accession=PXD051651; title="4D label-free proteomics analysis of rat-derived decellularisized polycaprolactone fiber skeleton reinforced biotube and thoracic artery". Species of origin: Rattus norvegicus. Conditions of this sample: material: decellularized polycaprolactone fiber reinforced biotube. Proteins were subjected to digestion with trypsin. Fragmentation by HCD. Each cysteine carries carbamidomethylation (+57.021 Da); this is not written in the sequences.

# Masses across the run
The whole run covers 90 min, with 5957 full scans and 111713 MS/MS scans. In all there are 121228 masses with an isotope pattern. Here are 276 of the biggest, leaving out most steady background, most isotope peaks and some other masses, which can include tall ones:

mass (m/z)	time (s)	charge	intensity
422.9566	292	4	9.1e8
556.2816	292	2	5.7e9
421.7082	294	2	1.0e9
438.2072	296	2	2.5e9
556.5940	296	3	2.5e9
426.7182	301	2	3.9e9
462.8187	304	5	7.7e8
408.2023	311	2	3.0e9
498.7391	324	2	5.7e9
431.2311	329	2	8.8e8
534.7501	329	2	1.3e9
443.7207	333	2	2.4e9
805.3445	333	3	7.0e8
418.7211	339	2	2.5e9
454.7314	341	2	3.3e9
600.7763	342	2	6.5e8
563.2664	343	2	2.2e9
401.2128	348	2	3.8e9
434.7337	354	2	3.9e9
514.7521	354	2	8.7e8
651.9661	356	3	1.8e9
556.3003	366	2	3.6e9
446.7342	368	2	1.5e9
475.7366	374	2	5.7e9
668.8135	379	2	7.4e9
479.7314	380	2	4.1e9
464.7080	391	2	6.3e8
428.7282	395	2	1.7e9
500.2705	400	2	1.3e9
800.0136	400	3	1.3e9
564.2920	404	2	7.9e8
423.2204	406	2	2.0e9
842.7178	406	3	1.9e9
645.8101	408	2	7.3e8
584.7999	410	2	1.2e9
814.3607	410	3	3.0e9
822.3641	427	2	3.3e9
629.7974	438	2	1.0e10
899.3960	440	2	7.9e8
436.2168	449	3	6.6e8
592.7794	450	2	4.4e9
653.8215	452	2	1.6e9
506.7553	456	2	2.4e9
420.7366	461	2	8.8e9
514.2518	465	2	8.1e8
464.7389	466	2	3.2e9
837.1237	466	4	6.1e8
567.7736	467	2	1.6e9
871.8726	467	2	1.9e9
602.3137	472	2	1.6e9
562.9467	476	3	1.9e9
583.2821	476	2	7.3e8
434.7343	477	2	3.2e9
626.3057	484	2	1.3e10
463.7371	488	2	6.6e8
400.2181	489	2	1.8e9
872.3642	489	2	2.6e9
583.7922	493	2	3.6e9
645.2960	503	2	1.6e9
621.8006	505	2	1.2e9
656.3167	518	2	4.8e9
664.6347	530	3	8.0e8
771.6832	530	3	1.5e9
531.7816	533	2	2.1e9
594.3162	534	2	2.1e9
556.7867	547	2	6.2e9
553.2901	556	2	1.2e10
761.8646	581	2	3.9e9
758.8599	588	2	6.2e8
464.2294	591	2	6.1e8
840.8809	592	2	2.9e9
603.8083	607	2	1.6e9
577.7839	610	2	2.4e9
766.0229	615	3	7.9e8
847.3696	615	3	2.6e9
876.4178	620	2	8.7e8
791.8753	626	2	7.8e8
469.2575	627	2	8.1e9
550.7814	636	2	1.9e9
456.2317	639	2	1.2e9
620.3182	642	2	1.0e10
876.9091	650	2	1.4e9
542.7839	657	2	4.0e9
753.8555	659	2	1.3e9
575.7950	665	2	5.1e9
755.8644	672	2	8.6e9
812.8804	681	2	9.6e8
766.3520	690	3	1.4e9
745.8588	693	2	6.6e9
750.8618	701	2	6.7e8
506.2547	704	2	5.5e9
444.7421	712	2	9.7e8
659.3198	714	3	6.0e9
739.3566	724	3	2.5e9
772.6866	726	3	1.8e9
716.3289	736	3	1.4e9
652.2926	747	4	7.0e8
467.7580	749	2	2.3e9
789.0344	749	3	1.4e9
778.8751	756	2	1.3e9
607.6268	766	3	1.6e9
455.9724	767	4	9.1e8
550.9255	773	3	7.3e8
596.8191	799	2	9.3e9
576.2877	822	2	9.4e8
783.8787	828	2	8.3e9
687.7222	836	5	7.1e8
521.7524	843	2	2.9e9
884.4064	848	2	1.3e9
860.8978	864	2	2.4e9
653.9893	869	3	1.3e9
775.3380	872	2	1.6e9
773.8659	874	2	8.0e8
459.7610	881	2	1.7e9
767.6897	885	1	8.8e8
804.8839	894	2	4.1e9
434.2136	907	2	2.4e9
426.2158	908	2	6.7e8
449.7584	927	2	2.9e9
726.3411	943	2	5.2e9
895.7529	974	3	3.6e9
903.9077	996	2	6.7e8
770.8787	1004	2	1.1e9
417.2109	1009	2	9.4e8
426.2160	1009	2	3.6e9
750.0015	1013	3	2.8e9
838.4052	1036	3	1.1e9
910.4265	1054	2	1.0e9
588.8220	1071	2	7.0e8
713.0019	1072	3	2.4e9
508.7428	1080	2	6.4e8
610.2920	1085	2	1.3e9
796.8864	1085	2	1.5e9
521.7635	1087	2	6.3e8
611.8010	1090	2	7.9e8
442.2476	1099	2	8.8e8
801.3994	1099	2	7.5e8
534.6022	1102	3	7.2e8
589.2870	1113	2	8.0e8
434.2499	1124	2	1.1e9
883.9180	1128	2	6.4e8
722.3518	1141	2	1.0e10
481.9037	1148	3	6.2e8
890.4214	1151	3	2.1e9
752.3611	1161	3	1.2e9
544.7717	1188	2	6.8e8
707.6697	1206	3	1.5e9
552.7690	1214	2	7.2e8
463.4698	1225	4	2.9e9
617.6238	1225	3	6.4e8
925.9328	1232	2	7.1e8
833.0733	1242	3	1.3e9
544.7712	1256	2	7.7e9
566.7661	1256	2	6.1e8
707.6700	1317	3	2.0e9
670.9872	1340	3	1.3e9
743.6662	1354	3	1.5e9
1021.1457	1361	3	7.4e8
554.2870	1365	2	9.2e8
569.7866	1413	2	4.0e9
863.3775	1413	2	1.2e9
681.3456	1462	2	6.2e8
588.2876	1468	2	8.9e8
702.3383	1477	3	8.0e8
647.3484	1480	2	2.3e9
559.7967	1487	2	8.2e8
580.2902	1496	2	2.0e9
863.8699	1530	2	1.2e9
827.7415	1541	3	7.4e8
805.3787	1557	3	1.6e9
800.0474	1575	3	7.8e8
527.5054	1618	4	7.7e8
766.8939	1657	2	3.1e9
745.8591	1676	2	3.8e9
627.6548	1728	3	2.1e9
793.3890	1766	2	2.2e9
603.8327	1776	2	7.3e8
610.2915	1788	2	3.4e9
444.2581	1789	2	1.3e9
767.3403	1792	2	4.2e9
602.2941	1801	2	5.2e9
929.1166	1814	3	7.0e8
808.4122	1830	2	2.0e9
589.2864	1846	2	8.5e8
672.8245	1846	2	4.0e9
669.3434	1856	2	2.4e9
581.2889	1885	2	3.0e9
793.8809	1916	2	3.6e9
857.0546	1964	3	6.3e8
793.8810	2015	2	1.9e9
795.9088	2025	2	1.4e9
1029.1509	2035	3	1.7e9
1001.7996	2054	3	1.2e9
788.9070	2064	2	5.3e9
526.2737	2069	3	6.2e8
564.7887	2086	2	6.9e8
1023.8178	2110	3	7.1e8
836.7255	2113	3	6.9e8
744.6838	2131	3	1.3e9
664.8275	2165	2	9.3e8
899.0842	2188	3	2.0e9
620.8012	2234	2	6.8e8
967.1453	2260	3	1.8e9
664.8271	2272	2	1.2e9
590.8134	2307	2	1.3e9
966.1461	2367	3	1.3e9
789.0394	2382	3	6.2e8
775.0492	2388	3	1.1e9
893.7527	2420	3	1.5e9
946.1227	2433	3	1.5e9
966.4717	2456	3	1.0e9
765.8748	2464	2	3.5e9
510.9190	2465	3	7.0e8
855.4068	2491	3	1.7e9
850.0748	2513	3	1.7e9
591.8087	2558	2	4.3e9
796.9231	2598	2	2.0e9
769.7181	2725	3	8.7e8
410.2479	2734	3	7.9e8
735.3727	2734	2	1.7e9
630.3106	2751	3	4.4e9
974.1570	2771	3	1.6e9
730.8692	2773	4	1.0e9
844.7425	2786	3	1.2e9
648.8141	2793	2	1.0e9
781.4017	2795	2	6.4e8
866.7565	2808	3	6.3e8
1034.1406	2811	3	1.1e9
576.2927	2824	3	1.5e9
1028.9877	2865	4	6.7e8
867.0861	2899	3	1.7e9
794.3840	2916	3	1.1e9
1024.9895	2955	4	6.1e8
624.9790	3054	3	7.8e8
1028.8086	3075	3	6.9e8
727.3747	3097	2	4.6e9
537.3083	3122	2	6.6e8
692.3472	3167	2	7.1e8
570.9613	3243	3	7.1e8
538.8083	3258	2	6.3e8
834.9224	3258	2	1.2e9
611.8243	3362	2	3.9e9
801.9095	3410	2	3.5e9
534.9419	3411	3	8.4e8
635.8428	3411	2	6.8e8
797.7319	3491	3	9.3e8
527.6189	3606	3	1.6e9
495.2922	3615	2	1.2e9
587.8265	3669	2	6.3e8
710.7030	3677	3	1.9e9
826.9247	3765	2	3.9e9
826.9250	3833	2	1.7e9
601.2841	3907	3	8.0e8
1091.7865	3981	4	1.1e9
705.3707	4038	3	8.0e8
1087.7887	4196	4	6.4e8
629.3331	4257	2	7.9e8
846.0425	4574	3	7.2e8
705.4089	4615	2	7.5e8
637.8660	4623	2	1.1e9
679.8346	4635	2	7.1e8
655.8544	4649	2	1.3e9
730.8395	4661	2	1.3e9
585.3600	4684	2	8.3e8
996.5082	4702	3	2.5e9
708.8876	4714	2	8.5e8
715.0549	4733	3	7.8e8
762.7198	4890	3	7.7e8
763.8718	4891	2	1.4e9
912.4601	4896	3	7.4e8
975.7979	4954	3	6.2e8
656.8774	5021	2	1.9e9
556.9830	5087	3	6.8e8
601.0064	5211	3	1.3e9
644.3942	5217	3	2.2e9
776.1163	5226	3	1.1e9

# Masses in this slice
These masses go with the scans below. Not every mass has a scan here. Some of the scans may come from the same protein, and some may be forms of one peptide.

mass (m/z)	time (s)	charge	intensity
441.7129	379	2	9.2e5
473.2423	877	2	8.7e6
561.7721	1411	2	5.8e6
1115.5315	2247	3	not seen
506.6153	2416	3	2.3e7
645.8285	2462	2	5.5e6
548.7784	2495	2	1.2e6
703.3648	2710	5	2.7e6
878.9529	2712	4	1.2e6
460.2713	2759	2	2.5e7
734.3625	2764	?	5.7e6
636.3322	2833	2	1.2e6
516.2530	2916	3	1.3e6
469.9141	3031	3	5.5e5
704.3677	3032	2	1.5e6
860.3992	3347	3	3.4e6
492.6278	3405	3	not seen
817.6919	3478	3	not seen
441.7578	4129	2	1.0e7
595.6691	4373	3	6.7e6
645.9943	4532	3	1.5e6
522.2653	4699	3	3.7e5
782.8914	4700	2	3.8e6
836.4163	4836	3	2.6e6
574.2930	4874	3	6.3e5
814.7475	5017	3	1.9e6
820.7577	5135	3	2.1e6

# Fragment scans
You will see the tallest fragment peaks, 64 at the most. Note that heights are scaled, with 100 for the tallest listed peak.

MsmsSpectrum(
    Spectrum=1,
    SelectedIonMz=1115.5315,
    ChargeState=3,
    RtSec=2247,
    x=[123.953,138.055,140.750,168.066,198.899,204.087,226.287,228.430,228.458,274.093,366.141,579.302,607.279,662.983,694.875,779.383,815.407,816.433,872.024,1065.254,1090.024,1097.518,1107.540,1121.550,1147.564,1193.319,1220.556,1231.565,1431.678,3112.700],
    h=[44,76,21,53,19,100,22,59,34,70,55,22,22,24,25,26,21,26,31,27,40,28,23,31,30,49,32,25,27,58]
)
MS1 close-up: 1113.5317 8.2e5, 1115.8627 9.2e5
Proposed peptide: no reliable match

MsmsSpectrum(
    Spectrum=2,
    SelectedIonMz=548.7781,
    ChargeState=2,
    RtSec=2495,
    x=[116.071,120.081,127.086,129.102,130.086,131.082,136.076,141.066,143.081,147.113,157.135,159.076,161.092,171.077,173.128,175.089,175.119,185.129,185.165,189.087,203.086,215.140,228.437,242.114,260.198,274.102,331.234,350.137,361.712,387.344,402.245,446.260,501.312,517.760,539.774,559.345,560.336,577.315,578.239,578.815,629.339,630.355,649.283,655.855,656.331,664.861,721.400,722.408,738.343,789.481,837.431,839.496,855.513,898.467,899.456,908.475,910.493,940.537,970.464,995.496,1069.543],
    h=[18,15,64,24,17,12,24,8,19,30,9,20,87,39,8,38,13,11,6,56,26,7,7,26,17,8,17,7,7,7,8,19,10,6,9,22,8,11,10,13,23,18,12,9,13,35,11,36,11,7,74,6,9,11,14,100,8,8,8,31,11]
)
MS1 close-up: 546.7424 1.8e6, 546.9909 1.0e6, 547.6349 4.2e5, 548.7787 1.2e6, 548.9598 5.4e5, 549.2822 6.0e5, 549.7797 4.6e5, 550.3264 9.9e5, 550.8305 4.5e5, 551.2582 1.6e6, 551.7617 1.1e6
Proposed peptide: TSADYIDALK
Probability: 99%
Other candidates: n/a
Protein: NPC intracellular cholesterol transporter 1 (Npc1, G3V7K5)
Fragment matches: {"y8": 908.475, "a2": 161.092, "y7": 837.431, "b2": 189.087, "b2-H2O": 171.077, "y6": 722.408, "y9": 995.496, "y1": 147.113, "b3-H2O": 242.114, "y1-H2O": 129.102, "Imm-Y": 136.076, "y5": 559.345, "int. SA": 159.076, "y4": 446.260, "y3": 331.234, "y2": 260.198, "y1-NH3": 130.086, "int. SA-CO": 131.082, "int. AL": 185.129, "int. AL-CO": 157.135, "parent-H2O(2+)": 539.774, "int. SA-H2O": 141.066, "int. SAD": 274.102, "int. ADY": 350.137, "y6(2+)": 361.712}

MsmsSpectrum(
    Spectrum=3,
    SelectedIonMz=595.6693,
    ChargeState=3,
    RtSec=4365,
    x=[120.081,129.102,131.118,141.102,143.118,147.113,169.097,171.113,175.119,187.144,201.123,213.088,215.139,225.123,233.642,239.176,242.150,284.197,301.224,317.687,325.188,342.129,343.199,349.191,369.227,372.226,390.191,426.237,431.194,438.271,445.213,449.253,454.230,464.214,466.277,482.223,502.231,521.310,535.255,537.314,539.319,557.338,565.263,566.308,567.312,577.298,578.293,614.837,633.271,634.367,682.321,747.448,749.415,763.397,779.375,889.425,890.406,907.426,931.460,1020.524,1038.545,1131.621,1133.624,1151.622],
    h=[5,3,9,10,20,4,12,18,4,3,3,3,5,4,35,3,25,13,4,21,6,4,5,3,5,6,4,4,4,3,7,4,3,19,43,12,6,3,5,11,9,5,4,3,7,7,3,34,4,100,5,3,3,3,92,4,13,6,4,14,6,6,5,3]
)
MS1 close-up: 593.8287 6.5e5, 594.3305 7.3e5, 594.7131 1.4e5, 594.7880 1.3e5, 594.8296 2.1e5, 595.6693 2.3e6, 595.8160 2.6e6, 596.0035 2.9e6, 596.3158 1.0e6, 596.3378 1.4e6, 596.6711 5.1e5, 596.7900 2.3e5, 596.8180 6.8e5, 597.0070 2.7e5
Proposed peptide: AGLTLTPPEGTLPAPPPR
Probability: 99%
Other candidates: n/a
Protein: V-type proton ATPase subunit a (Tcirg1, A0A8I5ZND3)
Fragment matches: {"y6": 634.367, "y4": 466.277, "y4(2+)": 233.642, "y12(2+)": 614.837, "b3": 242.150, "y6(2+)": 317.687, "int. GL-CO": 143.118, "int. GL": 171.113, "int. PPEGT": 482.223, "int. PA": 169.097, "y5": 537.314, "int. PA-CO": 141.102, "b6-H2O": 539.319, "b4-H2O": 325.188, "b11": 1038.545, "y11": 1131.621, "b4": 343.199, "y3": 369.227, "b12-H2O": 1133.624, "int. LT": 215.139, "y4-NH3": 449.253, "y1": 175.119, "y7": 747.448, "b12": 1151.622, "y11(2+)": 566.308, "b5-H2O": 438.271, "int. LT-CO": 187.144}

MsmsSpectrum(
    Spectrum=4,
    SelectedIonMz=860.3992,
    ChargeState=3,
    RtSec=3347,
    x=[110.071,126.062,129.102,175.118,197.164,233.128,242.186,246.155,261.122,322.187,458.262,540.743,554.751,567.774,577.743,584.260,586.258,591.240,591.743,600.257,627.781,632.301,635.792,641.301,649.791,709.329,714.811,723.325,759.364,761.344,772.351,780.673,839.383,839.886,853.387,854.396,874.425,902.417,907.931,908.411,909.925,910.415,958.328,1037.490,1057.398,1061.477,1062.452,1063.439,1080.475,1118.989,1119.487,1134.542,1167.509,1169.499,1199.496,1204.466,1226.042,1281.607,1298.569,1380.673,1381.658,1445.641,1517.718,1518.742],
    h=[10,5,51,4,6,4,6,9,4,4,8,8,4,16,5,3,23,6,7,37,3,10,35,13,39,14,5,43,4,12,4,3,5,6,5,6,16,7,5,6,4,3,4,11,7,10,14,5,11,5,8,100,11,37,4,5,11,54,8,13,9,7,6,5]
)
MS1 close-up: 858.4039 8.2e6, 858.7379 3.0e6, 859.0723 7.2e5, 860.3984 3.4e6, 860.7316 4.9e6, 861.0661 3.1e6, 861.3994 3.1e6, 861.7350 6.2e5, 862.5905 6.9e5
Proposed peptide: KITDCFHCHVFPYLEQEEAR
Probability: 99%
Other candidates: n/a
Protein: V-type proton ATPase subunit a (Tcirg1, A0A8I5ZND3)
Fragment matches: {"y9": 1134.542, "y10": 1281.607, "b11(2+)": 723.325, "b10(2+)": 649.791, "y18(2+)": 1169.499, "b9(2+)": 600.257, "y9(2+)": 567.774, "y7": 874.425, "b8": 1062.452, "y10(2+)": 641.301, "y11": 1380.673, "y6": 761.344, "y8": 1037.490, "b18(2+)": 1167.509, "y19(2+)": 1226.042, "y5": 632.301, "y16(2+)": 1061.477, "Imm-H": 110.071, "y2": 246.155, "y17(2+) 13C": 1119.487, "b10": 1298.569, "b4": 458.262, "b11": 1445.641, "b9-NH3(2+)": 591.743, "b7": 902.417, "y12": 1517.718, "b2": 242.186, "y13(2+) 13C": 839.886, "parent-H2O(3+)": 854.396, "b13(2+)": 853.387, "y17(2+)": 1118.989, "b11-NH3(2+)": 714.811, "y14(2+)": 907.931, "y13(2+)": 839.383, "y12(2+)": 759.364, "int. PY-CO": 233.128, "y1": 175.118, "int. PY": 261.122, "b9": 1199.496, "b14(2+)": 909.925}

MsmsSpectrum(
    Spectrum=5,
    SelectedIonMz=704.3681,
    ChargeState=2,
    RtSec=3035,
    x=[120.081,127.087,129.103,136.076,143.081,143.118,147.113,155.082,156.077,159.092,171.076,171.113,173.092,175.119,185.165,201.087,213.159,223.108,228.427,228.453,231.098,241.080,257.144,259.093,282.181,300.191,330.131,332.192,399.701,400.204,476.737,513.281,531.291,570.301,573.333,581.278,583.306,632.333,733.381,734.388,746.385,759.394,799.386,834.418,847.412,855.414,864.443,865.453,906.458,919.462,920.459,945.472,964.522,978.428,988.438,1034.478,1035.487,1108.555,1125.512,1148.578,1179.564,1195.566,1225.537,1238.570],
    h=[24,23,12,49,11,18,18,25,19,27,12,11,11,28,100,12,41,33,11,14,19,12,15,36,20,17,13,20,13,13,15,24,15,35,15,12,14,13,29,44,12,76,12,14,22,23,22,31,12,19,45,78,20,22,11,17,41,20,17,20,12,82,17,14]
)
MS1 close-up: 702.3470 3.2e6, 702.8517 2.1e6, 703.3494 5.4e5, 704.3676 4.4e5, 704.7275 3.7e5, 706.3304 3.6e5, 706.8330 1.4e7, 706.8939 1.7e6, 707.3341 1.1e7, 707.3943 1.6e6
Proposed peptide: VISYWGEQIGQK
Probability: 99%
Other candidates: n/a
Protein: V-type proton ATPase subunit a (Tcirg1, A0A8I5ZND3)
Fragment matches: {"a2": 185.165, "y10": 1195.566, "y8": 945.472, "y7": 759.394, "Imm-Y": 136.076, "b2": 213.159, "Imm-W": 159.092, "b3-H2O": 282.181, "y9": 1108.555, "y3": 332.192, "y1": 147.113, "b3": 300.191, "y5": 573.333, "y1-H2O": 129.103}

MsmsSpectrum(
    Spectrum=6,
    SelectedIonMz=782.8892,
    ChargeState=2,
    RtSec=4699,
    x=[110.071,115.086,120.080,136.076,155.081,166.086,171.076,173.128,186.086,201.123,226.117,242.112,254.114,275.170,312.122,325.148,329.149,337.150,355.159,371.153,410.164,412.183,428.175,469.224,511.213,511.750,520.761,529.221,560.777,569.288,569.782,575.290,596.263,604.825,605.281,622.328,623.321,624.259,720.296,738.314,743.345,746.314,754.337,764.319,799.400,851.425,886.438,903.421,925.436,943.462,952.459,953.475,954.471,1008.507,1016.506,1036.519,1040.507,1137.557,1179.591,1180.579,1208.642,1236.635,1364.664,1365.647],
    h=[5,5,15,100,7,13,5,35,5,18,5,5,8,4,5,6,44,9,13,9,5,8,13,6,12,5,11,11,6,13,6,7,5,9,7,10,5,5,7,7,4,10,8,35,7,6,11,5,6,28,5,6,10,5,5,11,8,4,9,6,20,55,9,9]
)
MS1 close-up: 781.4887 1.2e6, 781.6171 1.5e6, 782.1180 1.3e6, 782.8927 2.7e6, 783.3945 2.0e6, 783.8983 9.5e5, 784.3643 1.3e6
Proposed peptide: SLGQYLHSGPPVYF
Probability: 99%
Other candidates: n/a
Protein: NPC intracellular cholesterol transporter 1 (Npc1, G3V7K5)
Fragment matches: {"Imm-Y": 136.076, "b12": 1236.635, "y2": 329.149, "a2": 173.128, "b9": 943.462, "a12": 1208.642, "b2": 201.123, "Imm-F": 120.080, "y1": 166.086, "b11(2+)": 569.288, "b10(2+)": 520.761, "b8": 886.438, "y5": 622.328, "y12": 1364.664, "y10": 1179.591, "b10": 1040.507, "int. GP": 155.081, "b7": 799.400, "b11-NH3(2+)": 560.777, "int. SGP": 242.112, "int. GQ": 186.086, "y8": 903.421, "Imm-H": 110.071, "b10-H2O(2+)": 511.750, "y9": 1016.506, "b11": 1137.557}

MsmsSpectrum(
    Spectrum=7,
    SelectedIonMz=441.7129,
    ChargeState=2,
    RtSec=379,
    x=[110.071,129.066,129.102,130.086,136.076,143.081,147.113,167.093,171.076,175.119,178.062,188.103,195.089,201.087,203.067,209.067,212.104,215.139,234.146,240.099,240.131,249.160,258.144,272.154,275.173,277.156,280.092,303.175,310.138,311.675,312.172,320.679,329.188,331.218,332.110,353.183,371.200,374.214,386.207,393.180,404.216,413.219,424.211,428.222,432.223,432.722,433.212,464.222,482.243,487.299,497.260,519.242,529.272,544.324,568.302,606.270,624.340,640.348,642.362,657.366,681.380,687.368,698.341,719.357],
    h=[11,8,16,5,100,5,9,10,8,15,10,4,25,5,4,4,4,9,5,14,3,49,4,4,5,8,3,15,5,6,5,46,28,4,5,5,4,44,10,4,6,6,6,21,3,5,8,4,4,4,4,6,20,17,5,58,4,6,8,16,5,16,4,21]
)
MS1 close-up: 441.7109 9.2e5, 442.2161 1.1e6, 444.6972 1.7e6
Proposed peptide: YLSDEQK
Probability: 99%
Other candidates: n/a
Protein: Eukaryotic translation initiation factor 4 gamma 1 (Eif4g1, D3ZU13)
Fragment matches: {"Imm-Y": 136.076, "y5": 606.270, "a2": 249.160, "y6": 719.357, "y1-H2O": 129.102, "y3-H2O": 386.207, "y1": 147.113, "b2": 277.156, "y3": 404.216, "y4": 519.242, "y2": 275.173, "int. SDE": 332.110, "y1-NH3": 130.086, "y2-NH3": 258.144}

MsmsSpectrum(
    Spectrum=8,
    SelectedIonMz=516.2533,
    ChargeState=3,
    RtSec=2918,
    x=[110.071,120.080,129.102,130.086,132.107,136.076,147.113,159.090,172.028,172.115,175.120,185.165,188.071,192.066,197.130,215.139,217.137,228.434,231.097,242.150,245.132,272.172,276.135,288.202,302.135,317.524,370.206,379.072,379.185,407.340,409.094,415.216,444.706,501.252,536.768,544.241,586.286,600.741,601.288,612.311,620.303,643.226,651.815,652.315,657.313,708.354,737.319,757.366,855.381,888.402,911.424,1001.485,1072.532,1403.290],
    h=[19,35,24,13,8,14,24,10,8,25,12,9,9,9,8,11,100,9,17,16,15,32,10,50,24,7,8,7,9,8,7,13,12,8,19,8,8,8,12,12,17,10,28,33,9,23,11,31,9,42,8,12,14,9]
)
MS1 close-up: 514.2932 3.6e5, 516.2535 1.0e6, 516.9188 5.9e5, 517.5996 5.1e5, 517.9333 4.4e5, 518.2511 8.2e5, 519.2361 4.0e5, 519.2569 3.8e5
Proposed peptide: MLTEAIMHDCVVK
Probability: 99%
Other candidates: n/a
Protein: Eukaryotic translation initiation factor 4 gamma 1 (Eif4g1, D3ZU13)
Fragment matches: {"a2": 217.137, "y7": 888.402, "y11(2+) 13C": 652.315, "y6": 757.366, "y11(2+)": 651.815, "y1-H2O": 129.102, "int. TEA": 302.135, "y1": 147.113, "y12(2+)": 708.354, "Imm-H": 110.071, "y9(2+)": 536.768, "int. TE": 231.097, "y5": 620.303, "b2": 245.132, "y9": 1072.532, "y1-NH3": 130.086, "int. LTEA": 415.216, "y10(2+)": 601.288, "y8": 1001.485, "y7(2+)": 444.706, "int. LT": 215.139, "y6(2+)": 379.185, "y8(2+)": 501.252, "int. LT-H2O": 197.130}

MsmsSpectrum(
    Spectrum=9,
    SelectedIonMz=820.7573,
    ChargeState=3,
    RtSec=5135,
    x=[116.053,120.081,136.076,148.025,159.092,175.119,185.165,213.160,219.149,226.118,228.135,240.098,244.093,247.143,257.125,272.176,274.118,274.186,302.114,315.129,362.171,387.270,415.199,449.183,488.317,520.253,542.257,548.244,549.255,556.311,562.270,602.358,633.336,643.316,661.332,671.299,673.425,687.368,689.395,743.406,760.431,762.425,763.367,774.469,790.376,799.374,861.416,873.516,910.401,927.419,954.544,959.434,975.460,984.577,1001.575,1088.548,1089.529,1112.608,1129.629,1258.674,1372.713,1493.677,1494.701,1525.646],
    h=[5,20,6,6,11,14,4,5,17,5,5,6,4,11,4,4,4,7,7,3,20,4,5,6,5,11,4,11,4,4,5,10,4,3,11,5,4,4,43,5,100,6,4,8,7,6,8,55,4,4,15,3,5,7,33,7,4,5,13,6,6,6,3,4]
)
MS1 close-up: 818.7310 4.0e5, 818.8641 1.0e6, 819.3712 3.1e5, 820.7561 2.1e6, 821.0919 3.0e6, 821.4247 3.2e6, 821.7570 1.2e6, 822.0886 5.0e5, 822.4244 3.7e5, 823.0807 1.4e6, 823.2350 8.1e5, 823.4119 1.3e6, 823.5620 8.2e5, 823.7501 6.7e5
Proposed peptide: VFDWIEANLNEQQIASNTLVR
Probability: 99%
Other candidates: n/a
Protein: Eukaryotic translation initiation factor 4 gamma 1 (Eif4g1, D3ZU13)
Fragment matches: {"y7": 760.431, "y8": 873.516, "y6": 689.395, "y9": 1001.575, "Imm-F": 120.081, "b3": 362.171, "a2": 219.149, "y1": 175.119, "y10": 1129.629, "Imm-W": 159.092, "b5": 661.332, "a4": 520.253, "b4": 548.244, "b2": 247.143, "y5": 602.358, "b7": 861.416, "b6": 790.376, "int. DW": 302.114, "b9": 1088.548, "y2": 274.186, "y11": 1258.674, "y12": 1372.713, "int. FDW": 449.183, "int. NL": 228.135, "b8": 975.460, "int. FDWI": 562.270, "int. LV": 213.160, "y4": 488.317, "y13(2+)": 743.406, "int. DWI": 415.199, "y10-NH3": 1112.608, "a5": 633.336, "int. QQ": 257.125, "int. NE": 244.093, "y10-H2O(2+)": 556.311, "int. DW-CO": 274.118, "int. LV-CO": 185.165, "y3": 387.270, "b5-H2O": 643.316, "int. EAN": 315.129}

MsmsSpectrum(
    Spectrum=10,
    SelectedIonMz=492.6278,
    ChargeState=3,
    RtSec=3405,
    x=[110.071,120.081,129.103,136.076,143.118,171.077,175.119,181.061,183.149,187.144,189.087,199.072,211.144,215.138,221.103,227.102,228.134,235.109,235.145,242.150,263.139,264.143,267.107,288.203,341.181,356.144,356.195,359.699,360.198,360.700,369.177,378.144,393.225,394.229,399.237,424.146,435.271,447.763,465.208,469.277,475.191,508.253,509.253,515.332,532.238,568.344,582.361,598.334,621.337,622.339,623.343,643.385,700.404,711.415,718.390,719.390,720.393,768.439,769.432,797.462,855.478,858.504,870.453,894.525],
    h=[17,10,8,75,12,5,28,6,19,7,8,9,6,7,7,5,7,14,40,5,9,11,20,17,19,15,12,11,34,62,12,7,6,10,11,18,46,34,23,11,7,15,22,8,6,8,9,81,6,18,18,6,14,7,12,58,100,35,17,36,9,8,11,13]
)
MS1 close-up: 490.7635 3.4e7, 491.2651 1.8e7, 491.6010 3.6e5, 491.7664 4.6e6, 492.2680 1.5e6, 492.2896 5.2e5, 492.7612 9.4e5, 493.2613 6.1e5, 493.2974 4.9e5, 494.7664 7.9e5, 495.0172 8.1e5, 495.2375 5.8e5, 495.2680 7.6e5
Proposed peptide: VQQLLPPGQVQIR
Probability: 99%
Other candidates: n/a
Protein: V-type proton ATPase subunit a (Tcirg1, A0A8I5ZND3)
Fragment matches: {"y7": 797.462, "y8(2+)": 447.763, "y1": 175.119, "y2": 288.203, "y6": 700.404, "y8": 894.525, "b3": 356.195, "b4": 469.277, "y7(2+)": 399.237, "b5": 582.361, "y4": 515.332, "b2": 228.134, "y5": 643.385}

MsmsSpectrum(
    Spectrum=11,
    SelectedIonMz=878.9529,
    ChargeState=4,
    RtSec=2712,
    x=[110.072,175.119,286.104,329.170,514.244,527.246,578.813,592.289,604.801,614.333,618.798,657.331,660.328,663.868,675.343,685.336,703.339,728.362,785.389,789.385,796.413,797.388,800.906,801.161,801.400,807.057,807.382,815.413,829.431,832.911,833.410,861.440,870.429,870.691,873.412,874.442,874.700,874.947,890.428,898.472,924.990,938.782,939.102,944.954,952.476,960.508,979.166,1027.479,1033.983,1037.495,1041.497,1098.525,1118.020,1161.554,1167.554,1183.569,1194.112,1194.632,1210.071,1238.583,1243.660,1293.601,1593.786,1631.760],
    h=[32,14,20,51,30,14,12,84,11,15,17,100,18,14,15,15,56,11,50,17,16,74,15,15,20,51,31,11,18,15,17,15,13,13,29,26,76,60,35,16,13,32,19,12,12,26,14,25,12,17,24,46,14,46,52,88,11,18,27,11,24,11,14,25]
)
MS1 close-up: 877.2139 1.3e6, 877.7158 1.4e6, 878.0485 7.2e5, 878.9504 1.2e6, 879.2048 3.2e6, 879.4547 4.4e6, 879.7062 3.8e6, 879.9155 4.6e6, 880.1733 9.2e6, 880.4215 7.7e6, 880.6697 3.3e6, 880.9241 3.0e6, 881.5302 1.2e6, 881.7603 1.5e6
Proposed peptide: AQLHQLQLHSAVLGQSHAPPMAAVHTEGPTTER
Probability: 90%
Other candidates: n/a
Protein: V-type proton ATPase subunit a (Tcirg1, A0A8I5ZND3)
Fragment matches: {"parent-NH3(4+)": 874.700, "y15(2+)": 797.388, "parent-NH3(4+) 13C": 874.947, "y8": 890.428, "Imm-H": 110.072, "y9(2+)": 514.244, "y8-NH3": 873.412, "parent-H2O(4+)": 874.442, "b18(2+)": 960.508, "y9": 1027.479, "b24(2+)": 1243.660, "b24(3+)": 829.431, "y6": 660.328, "y20(2+)": 1037.495, "y7": 789.385, "y16(2+) 13C": 833.410, "b23(3+)": 796.413, "y30(4+) 13C": 801.161, "b11(2+)": 614.333, "y30(4+)": 800.906, "y16(2+)": 832.911, "y28(3+)": 979.166, "b12(2+)": 663.868, "y1": 175.119, "y15": 1593.786, "b17(2+)": 924.990, "y18(2+)": 944.954, "b10(2+)": 578.813, "b23(2+)": 1194.112, "y24(3+)": 815.413}

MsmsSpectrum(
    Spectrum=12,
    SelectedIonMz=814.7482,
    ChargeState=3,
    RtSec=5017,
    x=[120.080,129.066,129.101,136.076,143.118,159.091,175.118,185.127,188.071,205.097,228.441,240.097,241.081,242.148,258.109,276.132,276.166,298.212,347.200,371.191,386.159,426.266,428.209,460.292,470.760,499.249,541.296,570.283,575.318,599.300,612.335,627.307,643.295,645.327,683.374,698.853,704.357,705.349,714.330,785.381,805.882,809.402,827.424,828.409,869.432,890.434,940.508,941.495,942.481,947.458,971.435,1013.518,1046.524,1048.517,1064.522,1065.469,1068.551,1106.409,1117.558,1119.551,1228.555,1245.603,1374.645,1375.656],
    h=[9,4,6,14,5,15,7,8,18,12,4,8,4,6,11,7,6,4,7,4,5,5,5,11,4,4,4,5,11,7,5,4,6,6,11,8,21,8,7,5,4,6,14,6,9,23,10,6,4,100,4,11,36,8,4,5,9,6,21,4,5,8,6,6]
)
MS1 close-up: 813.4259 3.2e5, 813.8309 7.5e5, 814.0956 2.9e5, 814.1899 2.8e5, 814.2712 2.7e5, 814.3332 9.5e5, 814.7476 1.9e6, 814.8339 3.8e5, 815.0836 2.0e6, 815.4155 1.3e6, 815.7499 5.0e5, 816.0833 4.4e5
Proposed peptide: LALQDAASGLQEQAVGWEDLATR
Probability: 99%
Other candidates: n/a
Protein: Multimerin 2 (Mmrn2, A0A8I6GHU7)
Fragment matches: {"y8": 947.458, "y9": 1046.524, "y7": 890.434, "y10": 1117.558, "y6": 704.357, "Imm-W": 159.091, "b9": 827.424, "int. QE": 258.109, "y5": 575.318, "b7": 683.374, "y4": 460.292, "b10": 940.508, "b11": 1068.551, "b2": 185.127, "y11": 1245.603, "int. QE-H2O": 240.097, "y3": 347.200, "y1": 175.118, "b9-H2O": 809.402, "int. LQ": 242.148, "y15-NH3(2+)": 828.409, "y12 13C": 1375.656, "y12": 1374.645, "y2": 276.166, "b6": 612.335, "b4": 426.266, "b5": 541.296, "y18-H2O(2+)": 942.481, "int. LQE": 371.191, "int. LQEQ": 499.249, "b3": 298.212}

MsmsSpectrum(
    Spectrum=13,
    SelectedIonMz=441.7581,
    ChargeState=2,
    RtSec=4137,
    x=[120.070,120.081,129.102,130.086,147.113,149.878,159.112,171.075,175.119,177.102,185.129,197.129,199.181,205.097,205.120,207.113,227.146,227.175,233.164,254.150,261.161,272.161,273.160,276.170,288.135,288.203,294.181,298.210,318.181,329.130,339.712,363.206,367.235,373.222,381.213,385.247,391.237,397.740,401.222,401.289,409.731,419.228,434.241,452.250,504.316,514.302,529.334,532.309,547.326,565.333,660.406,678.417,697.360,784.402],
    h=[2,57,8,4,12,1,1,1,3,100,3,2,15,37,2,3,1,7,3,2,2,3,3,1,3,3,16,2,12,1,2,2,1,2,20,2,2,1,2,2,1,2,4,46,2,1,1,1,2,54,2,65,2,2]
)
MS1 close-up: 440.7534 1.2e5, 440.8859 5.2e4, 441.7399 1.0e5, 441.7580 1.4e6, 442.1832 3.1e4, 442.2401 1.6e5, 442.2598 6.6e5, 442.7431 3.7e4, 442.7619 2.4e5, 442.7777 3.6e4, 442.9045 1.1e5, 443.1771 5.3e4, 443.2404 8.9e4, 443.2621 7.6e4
Proposed peptide: GFLIASFK
Probability: 99%
Other candidates: n/a
Protein: V-type proton ATPase subunit a (Tcirg1, A0A8I5ZND3)
Fragment matches: {"a2": 177.102, "y6": 678.417, "Imm-F": 120.081, "y5": 565.333, "y4": 452.250, "b2": 205.097, "y3": 381.213, "y2": 294.181, "int. LI-CO": 199.181, "b3": 318.181, "y1": 147.113, "y1-H2O": 129.102, "int. LI": 227.175, "y4-H2O": 434.241, "y1-NH3": 130.086, "int. IAS": 272.161, "int. IA": 185.129, "int. FL-CO": 233.164, "int. IAS-H2O": 254.150, "int. FL": 261.161, "y6-H2O": 660.406, "int. IASF": 419.228, "y5-H2O": 547.326, "y6(2+)": 339.712, "int. LIA": 298.210, "y3-H2O": 363.206, "y2-H2O": 276.170}

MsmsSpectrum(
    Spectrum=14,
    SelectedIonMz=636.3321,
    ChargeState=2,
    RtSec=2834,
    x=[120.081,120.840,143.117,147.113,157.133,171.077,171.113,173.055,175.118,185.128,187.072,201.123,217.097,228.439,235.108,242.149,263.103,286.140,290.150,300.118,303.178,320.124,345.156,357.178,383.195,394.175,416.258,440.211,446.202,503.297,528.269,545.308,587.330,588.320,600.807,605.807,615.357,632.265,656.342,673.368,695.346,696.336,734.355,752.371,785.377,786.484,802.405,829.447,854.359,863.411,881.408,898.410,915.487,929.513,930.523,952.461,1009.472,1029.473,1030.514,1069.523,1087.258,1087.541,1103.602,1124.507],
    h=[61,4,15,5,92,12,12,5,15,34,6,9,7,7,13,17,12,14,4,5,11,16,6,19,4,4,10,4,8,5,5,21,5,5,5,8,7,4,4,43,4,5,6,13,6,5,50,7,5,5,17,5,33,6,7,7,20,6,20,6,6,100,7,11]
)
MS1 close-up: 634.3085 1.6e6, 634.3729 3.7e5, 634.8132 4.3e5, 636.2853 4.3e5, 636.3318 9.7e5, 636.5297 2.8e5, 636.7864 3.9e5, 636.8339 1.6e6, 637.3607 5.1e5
Proposed peptide: ALGDLEQEIQR
Probability: 99%
Other candidates: n/a
Protein: Multimerin 2 (Mmrn2, A0A8I6GHU7)
Fragment matches: {"y9": 1087.541, "a2": 157.133, "y6": 802.405, "y5": 673.368, "b2": 185.128, "y7": 915.487, "y4": 545.308, "y8": 1030.514, "b4": 357.178, "b3": 242.149, "y1": 175.118, "int. LG-CO": 143.117, "int. LGD": 286.140, "int. LG": 171.113, "y2": 303.178, "y3": 416.258, "b9-NH3": 952.461, "y6-NH3": 785.377, "y9-H2O": 1069.523, "y4-NH3": 528.269, "int. GD": 173.055, "y10(2+)": 600.807, "y5-NH3": 656.342}

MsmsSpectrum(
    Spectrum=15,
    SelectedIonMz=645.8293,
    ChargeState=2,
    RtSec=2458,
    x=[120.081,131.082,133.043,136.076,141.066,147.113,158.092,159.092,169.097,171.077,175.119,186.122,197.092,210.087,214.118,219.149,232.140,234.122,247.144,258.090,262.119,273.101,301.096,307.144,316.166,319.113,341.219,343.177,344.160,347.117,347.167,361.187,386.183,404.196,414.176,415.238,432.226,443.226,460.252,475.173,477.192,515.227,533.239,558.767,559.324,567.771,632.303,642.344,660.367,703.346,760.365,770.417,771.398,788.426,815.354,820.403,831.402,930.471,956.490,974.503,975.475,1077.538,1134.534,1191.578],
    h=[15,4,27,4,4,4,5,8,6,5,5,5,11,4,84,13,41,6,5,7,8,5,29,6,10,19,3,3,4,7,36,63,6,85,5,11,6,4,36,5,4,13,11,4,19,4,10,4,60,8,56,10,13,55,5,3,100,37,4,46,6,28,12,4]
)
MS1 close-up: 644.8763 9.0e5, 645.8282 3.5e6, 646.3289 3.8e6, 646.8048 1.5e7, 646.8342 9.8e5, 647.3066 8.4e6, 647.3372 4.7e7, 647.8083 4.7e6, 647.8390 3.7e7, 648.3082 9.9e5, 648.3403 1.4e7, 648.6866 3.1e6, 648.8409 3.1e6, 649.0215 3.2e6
Proposed peptide: VNFVAGAVEPCK
Probability: 99%
Other candidates: n/a
Protein: V-type proton ATPase subunit a (Tcirg1, A0A8I5ZND3)
Fragment matches: {"y8": 831.402, "y3": 404.196, "b2": 214.118, "b3": 361.187, "y7": 760.365, "y9": 930.471, "b4": 460.252, "y10": 1077.538, "Imm-C(cam)": 133.043, "Imm-F": 120.081, "y4-H2O": 515.227, "int. FV-CO": 219.149, "b2-NH3": 197.092, "y4": 533.239, "y5": 632.303, "int. NF": 262.119, "y6": 703.346, "int. PC": 258.090, "y2": 307.144, "int. NFVA": 432.226, "y3-H2O": 386.183, "int. NF-CO": 234.122, "a2": 186.122, "int. FV": 247.144, "y11": 1191.578, "b3-NH3": 344.160, "y1": 147.113, "b4-NH3": 443.226, "b3-H2O": 343.177}
Apparently also in the isolation window: GTCWQTVIDGR, charge 2, m/z 646.80; its peaks: y1 175.119, y2 232.140, y3 347.167, y6 660.367, y7 788.426, y8 974.503, y9 1134.534

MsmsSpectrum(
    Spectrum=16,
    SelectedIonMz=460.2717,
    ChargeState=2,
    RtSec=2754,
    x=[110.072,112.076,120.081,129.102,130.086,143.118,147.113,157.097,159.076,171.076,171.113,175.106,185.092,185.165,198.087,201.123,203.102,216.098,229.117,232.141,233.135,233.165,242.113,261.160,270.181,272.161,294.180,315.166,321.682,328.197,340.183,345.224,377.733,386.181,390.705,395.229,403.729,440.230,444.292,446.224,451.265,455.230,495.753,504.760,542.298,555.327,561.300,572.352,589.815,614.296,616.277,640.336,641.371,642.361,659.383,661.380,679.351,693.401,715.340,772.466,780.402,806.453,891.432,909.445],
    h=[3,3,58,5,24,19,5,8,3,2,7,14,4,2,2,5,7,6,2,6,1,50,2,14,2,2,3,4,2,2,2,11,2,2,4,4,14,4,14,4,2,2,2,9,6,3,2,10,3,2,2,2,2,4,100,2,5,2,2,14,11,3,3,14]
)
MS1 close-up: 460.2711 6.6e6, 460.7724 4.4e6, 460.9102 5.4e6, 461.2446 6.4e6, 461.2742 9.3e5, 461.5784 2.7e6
Proposed peptide: FLSQVLGR
Probability: 99%
Other candidates: n/a
Protein: V-type proton ATPase subunit a (Tcirg1, A0A8I5ZND3)
Fragment matches: {"y6": 659.383, "Imm-F": 120.081, "a2": 233.165, "int. LG-CO": 143.118, "y4": 444.292, "b2": 261.160, "y7": 772.466, "y3": 345.224, "y5": 572.352, "int. LG": 171.113, "int. SQ": 216.098, "y2": 232.141, "int. LS": 201.123, "y6-NH3": 642.361, "int. SQV": 315.166, "y5-NH3": 555.327, "int. VLG": 270.181, "parent-H2O(2+)": 451.265, "y6-H2O": 641.371, "y6-NH3(2+)": 321.682, "y7-H2O(2+)": 377.733, "int. SQ-H2O": 198.087, "y3-NH3": 328.197}
Apparently also in the isolation window: TTGIVETHFTFK, charge 3, m/z 460.91; its peaks: y1 147.113, b2 203.102, y2 294.180, y3 395.229, y4 542.298, y5 679.351, y6 780.402, y7 909.445

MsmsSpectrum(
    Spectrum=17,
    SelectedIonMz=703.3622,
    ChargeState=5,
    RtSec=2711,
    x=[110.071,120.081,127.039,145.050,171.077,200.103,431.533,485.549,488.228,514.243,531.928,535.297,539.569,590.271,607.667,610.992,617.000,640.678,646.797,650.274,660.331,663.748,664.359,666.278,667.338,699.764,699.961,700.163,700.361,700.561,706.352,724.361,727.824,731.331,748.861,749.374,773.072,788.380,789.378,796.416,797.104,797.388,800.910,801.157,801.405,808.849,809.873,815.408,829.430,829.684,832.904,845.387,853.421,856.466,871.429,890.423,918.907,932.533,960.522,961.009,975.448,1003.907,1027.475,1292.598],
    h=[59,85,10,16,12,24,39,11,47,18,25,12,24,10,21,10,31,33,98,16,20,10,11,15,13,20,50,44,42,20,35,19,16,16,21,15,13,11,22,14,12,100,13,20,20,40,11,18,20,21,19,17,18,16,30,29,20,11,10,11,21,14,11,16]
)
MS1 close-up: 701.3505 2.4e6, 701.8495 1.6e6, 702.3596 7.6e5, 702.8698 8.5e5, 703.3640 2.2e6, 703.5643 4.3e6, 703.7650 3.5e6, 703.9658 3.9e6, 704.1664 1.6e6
Same neutral mass as scan 11, in a different charge state and at about the same time. Shared peaks include scan 11's y6, y7, y8, y9, y9(2+), y15(2+), y16(2+) and y24(3+).
Proposed peptide: AQLHQLQLHSAVLGQSHAPPMAAVHTEGPTTER
Probability: 90%
Other candidates: n/a
Protein: V-type proton ATPase subunit a (Tcirg1, A0A8I5ZND3)
Fragment matches: {"y15(2+)": 797.388, "Imm-H": 110.071, "parent-NH3(5+)": 699.961, "parent-NH3(5+) 13C": 700.163, "parent-NH3(5+) 13C2": 700.361, "b18(3+)": 640.678, "b17(3+)": 617.000, "y8": 890.423, "y15(3+)": 531.928, "b2": 200.103, "y7": 789.378, "y14(2+)": 748.861, "parent-NH3(5+) 13C3": 700.561, "y6": 660.331, "parent-H2O(5+)": 699.764, "y16(2+)": 832.904, "y9(2+)": 514.243, "y24(3+)": 815.408, "b16(2+)": 856.466, "b23(3+)": 796.416, "b9(2+)": 535.297, "b8": 932.533, "y15-H2O(2+)": 788.380, "y9": 1027.475, "b18(2+)": 960.522}

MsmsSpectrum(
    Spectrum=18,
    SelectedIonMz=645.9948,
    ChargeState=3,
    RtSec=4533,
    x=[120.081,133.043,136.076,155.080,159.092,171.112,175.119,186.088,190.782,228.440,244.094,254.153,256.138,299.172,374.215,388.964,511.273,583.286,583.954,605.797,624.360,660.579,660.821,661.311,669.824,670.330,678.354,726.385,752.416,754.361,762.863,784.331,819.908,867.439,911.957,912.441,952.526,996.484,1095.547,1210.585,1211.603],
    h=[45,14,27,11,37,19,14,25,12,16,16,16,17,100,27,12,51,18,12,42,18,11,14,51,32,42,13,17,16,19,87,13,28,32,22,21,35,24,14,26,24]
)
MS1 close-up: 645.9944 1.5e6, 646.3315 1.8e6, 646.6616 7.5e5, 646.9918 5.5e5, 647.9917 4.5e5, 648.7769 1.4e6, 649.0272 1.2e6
Proposed peptide: LGQLWQDVEDQLHAQR
Probability: 99%
Other candidates: n/a
Protein: Multimerin 2 (Mmrn2, A0A8I6GHU7)
Fragment matches: {"b3": 299.172, "y12(2+)": 762.863, "y11-NH3(2+)": 661.311, "y4": 511.273, "y11(2+) 13C": 670.330, "y10(2+)": 605.797, "Imm-W": 159.092, "y7": 867.439, "y11(2+)": 669.824, "y3": 374.215, "y10": 1210.585, "int. GQ": 186.088, "y8": 996.484, "y15(2+)": 911.957, "y12-NH3(2+)": 754.361, "b2": 171.112, "y5": 624.360, "y4(2+)": 256.138, "b6": 726.385, "int. QD": 244.094, "y6": 752.416, "y9": 1095.547, "y11-H2O(2+)": 660.821, "y1": 175.119}

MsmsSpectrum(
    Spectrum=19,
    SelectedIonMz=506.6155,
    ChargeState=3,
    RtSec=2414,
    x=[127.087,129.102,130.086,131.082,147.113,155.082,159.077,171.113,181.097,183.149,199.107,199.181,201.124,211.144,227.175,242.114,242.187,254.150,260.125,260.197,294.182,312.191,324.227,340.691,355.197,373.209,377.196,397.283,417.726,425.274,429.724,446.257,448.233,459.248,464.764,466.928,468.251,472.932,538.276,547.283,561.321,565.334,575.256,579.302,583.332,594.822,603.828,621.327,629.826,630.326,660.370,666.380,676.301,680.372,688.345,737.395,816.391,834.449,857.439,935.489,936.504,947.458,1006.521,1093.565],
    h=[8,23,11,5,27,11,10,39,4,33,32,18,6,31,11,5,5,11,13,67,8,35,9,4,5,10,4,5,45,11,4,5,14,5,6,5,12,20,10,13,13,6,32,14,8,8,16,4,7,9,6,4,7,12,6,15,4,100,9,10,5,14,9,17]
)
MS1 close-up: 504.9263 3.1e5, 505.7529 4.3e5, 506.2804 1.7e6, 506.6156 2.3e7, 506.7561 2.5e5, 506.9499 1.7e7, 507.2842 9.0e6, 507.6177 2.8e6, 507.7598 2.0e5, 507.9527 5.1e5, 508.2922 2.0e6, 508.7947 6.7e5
Proposed peptide: TPLLSATPGPHADLK
Probability: 99%
Other candidates: n/a
Protein: V-type proton ATPase subunit a (Tcirg1, A0A8I5ZND3)
Fragment matches: {"y8": 834.449, "y2": 260.197, "y8(2+)": 417.726, "a2": 171.113, "b3": 312.191, "int. PL-CO": 183.149, "int. PGPHAD": 575.256, "b2": 199.107, "int. PL": 211.144, "y1": 147.113, "y1-H2O": 129.102, "y14(3+)": 472.932, "int. LL-CO": 199.181, "y11": 1093.565, "y12(2+)": 603.828, "y7": 737.395, "y11(2+)": 547.283, "int. SAT": 260.125, "y6": 680.372, "y9(2+)": 468.251, "b4": 425.274, "int. LL": 227.175, "int. PG": 155.082, "y1-NH3": 130.086, "y11-H2O(2+)": 538.276, "y9": 935.489, "int. LSAT": 373.209, "int. SA": 159.077, "b13(2+) 13C": 630.326, "y10": 1006.521, "int. PLL": 324.227, "y12-H2O(2+)": 594.822, "int. PG-CO": 127.087, "b3-H2O": 294.182, "b13(2+)": 629.826, "b6-H2O": 565.334, "int. LS": 201.124, "y13(2+)": 660.370, "y9-H2O(2+)": 459.248, "int. SA-CO": 131.082, "y4": 446.257, "a4": 397.283, "y2-H2O": 242.187, "int. SAT-H2O": 242.114, "y6(2+)": 340.691, "b7-H2O": 666.380, "b2-H2O": 181.097}

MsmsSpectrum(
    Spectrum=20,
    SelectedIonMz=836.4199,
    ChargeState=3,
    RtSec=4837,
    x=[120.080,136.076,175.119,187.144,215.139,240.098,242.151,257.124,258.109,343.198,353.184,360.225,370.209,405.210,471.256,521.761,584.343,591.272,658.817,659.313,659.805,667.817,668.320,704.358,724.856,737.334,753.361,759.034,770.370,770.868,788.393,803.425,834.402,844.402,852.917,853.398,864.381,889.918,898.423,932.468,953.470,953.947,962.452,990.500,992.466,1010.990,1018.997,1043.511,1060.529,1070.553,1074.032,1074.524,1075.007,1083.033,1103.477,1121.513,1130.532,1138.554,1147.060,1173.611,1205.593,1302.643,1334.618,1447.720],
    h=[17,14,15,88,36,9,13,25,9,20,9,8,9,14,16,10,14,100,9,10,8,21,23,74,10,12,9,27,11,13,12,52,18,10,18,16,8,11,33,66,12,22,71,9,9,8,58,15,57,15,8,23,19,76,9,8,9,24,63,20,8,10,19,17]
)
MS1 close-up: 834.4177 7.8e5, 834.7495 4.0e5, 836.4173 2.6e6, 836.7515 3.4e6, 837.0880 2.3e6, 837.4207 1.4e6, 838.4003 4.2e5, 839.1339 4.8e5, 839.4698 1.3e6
Proposed peptide: no reliable match

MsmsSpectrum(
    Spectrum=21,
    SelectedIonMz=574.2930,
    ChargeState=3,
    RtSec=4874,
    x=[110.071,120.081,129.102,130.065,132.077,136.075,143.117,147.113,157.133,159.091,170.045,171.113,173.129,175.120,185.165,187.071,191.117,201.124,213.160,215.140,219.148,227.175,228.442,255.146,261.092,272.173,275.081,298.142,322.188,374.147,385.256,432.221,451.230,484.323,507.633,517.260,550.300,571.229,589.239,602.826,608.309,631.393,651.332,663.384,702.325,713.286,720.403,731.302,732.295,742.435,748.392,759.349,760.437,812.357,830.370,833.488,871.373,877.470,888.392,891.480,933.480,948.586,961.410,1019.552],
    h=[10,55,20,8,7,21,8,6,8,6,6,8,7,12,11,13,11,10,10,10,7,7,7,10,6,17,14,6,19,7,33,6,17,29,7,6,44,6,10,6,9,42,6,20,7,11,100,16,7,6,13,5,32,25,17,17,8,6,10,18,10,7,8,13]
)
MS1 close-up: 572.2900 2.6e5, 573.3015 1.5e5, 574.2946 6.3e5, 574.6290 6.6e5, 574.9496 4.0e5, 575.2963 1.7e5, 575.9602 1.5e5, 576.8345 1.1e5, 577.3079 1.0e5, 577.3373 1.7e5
Proposed peptide: NCVSQLGELGLVEFR
Probability: 99%
Other candidates: n/a
Protein: V-type proton ATPase subunit a (Tcirg1, A0A8I5ZND3)
Fragment matches: {"y6": 720.403, "Imm-F": 120.081, "y4": 550.300, "y5": 663.384, "y2": 322.188, "y7": 833.488, "y3": 451.230, "b2": 275.081, "y9": 1019.552, "y1": 175.120, "b5": 589.239, "b8": 888.392, "b8-NH3": 871.373, "b3": 374.147, "b6": 702.325, "b5-H2O": 571.229, "b7": 759.349}

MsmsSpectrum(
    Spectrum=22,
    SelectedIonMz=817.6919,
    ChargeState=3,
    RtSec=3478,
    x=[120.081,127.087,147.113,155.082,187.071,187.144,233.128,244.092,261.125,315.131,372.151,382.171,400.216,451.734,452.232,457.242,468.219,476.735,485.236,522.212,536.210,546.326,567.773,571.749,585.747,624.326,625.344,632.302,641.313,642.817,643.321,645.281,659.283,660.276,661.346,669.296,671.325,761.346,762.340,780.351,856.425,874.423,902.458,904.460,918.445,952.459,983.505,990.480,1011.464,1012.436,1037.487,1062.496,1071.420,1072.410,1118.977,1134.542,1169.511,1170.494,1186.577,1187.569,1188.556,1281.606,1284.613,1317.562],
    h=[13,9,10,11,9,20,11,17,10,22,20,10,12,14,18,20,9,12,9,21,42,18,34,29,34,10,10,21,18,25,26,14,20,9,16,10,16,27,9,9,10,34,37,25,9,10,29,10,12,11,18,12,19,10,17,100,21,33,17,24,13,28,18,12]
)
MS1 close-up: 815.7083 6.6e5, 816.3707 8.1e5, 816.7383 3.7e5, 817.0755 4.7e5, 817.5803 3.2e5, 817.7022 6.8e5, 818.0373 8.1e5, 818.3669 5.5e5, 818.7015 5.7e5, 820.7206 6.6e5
Relative to scan 4, this peptide measures about 128.12 Da lighter. The peaks in common include that scan's y7, y8, y9, y9(2+), y10, y10(2+), y17(2+) and y18(2+).
Proposed peptide: ITDCFHCHVFPYLEQEEAR
Probability: 90%
Other candidates: n/a
Protein: V-type proton ATPase subunit a (Tcirg1, A0A8I5ZND3)
Fragment matches: {"y9": 1134.542, "b8(2+)": 536.210, "y9(2+)": 567.773, "y7": 874.423, "b9(2+)": 585.747, "b9": 1170.494, "y10": 1281.606, "y6": 761.346, "y5": 632.302, "y18(2+)": 1169.511, "a2": 187.144, "b10(2+)": 659.283, "b8": 1071.420, "y8": 1037.487, "y10(2+)": 641.313, "y17(2+)": 1118.977, "Imm-F": 120.081, "b10": 1317.562, "int. PY-CO": 233.128, "y7-H2O": 856.425, "int. PY": 261.125}

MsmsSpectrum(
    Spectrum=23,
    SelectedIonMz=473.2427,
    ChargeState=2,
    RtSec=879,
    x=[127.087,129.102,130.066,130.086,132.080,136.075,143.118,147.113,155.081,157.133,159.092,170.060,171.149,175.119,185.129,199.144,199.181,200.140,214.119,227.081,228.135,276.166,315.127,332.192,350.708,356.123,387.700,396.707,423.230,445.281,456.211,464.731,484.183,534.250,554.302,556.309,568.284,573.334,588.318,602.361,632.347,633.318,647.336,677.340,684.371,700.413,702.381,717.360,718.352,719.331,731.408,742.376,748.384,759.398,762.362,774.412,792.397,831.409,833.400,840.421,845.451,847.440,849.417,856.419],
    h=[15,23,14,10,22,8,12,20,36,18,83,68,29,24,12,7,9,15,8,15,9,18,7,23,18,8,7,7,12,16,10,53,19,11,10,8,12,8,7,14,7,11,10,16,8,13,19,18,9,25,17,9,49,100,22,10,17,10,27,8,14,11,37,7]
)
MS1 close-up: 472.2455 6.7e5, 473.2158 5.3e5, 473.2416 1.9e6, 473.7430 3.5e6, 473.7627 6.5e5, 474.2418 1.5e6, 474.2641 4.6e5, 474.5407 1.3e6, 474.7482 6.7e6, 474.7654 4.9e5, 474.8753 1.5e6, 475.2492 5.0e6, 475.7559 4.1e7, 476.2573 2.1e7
Compared with scan 5, the neutral mass is about 462.25 Da lighter. Shared peaks include scan 5's y1, y3, y5 and y7.
Proposed peptide: WGEQIGQK
Probability: 99%
Other candidates: n/a
Protein: V-type proton ATPase subunit a (Tcirg1, A0A8I5ZND3)
Fragment matches: {"y7": 759.398, "Imm-W": 159.092, "parent-NH3(2+)": 464.731, "y1-H2O": 129.102, "y3": 332.192, "y1": 147.113, "b4-NH3": 484.183, "y6": 702.381, "y4": 445.281, "y1-NH3": 130.086, "y7-NH3": 742.376, "y5": 573.334, "y6-H2O": 684.371, "y5-NH3": 556.309, "int. GEQ": 315.127}

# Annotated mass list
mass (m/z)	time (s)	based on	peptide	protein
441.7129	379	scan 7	YLSDEQK	Eif4g1
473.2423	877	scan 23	WGEQIGQK	Tcirg1
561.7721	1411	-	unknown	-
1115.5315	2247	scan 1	unknown	-
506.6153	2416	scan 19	TPLLSATPGPHADLK	Tcirg1
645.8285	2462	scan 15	VNFVAGAVEPCK	Tcirg1
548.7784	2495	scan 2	TSADYIDALK	Npc1
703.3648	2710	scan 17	AQLHQLQLHSAVLGQSHAPPMAAVHTEGPTTER	Tcirg1
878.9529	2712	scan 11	AQLHQLQLHSAVLGQSHAPPMAAVHTEGPTTER	Tcirg1
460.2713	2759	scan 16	FLSQVLGR	Tcirg1
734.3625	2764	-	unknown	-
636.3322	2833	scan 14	ALGDLEQEIQR	Mmrn2
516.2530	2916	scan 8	MLTEAIMHDCVVK	Eif4g1
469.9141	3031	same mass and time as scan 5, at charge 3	VISYWGEQIGQK	Tcirg1
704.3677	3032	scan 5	VISYWGEQIGQK	Tcirg1
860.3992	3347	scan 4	KITDCFHCHVFPYLEQEEAR	Tcirg1
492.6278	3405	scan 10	VQQLLPPGQVQIR	Tcirg1
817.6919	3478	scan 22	ITDCFHCHVFPYLEQEEAR	Tcirg1
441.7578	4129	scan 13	GFLIASFK	Tcirg1
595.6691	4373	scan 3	AGLTLTPPEGTLPAPPPR	Tcirg1
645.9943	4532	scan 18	LGQLWQDVEDQLHAQR	Mmrn2
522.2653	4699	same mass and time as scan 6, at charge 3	SLGQYLHSGPPVYF	Npc1
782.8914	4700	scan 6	SLGQYLHSGPPVYF	Npc1
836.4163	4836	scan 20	unknown	-
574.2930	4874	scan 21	NCVSQLGELGLVEFR	Tcirg1
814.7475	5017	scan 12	LALQDAASGLQEQAVGWEDLATR	Mmrn2
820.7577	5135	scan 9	VFDWIEANLNEQQIASNTLVR	Eif4g1

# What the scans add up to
- Scans 2 and 6: 2 peptides of NPC intracellular cholesterol transporter 1 (Npc1, G3V7K5). These scans cover residues 879-892 and 1047-1056 of its 1278 residues.
- Scans 3, 4, 5, 10, 11, 13, 15, 16, 17, 19, 21, 22 and 23: 12 peptides of V-type proton ATPase subunit a (Tcirg1, A0A8I5ZND3). These scans cover residues 27-41, 78-95, 123-182, 196-203, 224-235, 238-257 and 281-301 of its 837 residues.
- Scans 7, 8 and 9: 3 peptides of Eukaryotic translation initiation factor 4 gamma 1 (Eif4g1, D3ZU13). These scans cover residues 913-925, 1459-1479 and 1513-1519 of its 1599 residues.
- Scans 12, 14 and 18: 3 peptides of Multimerin 2 (Mmrn2, A0A8I6GHU7). These scans cover residues 399-414, 730-752 and 788-798 of its 1030 residues.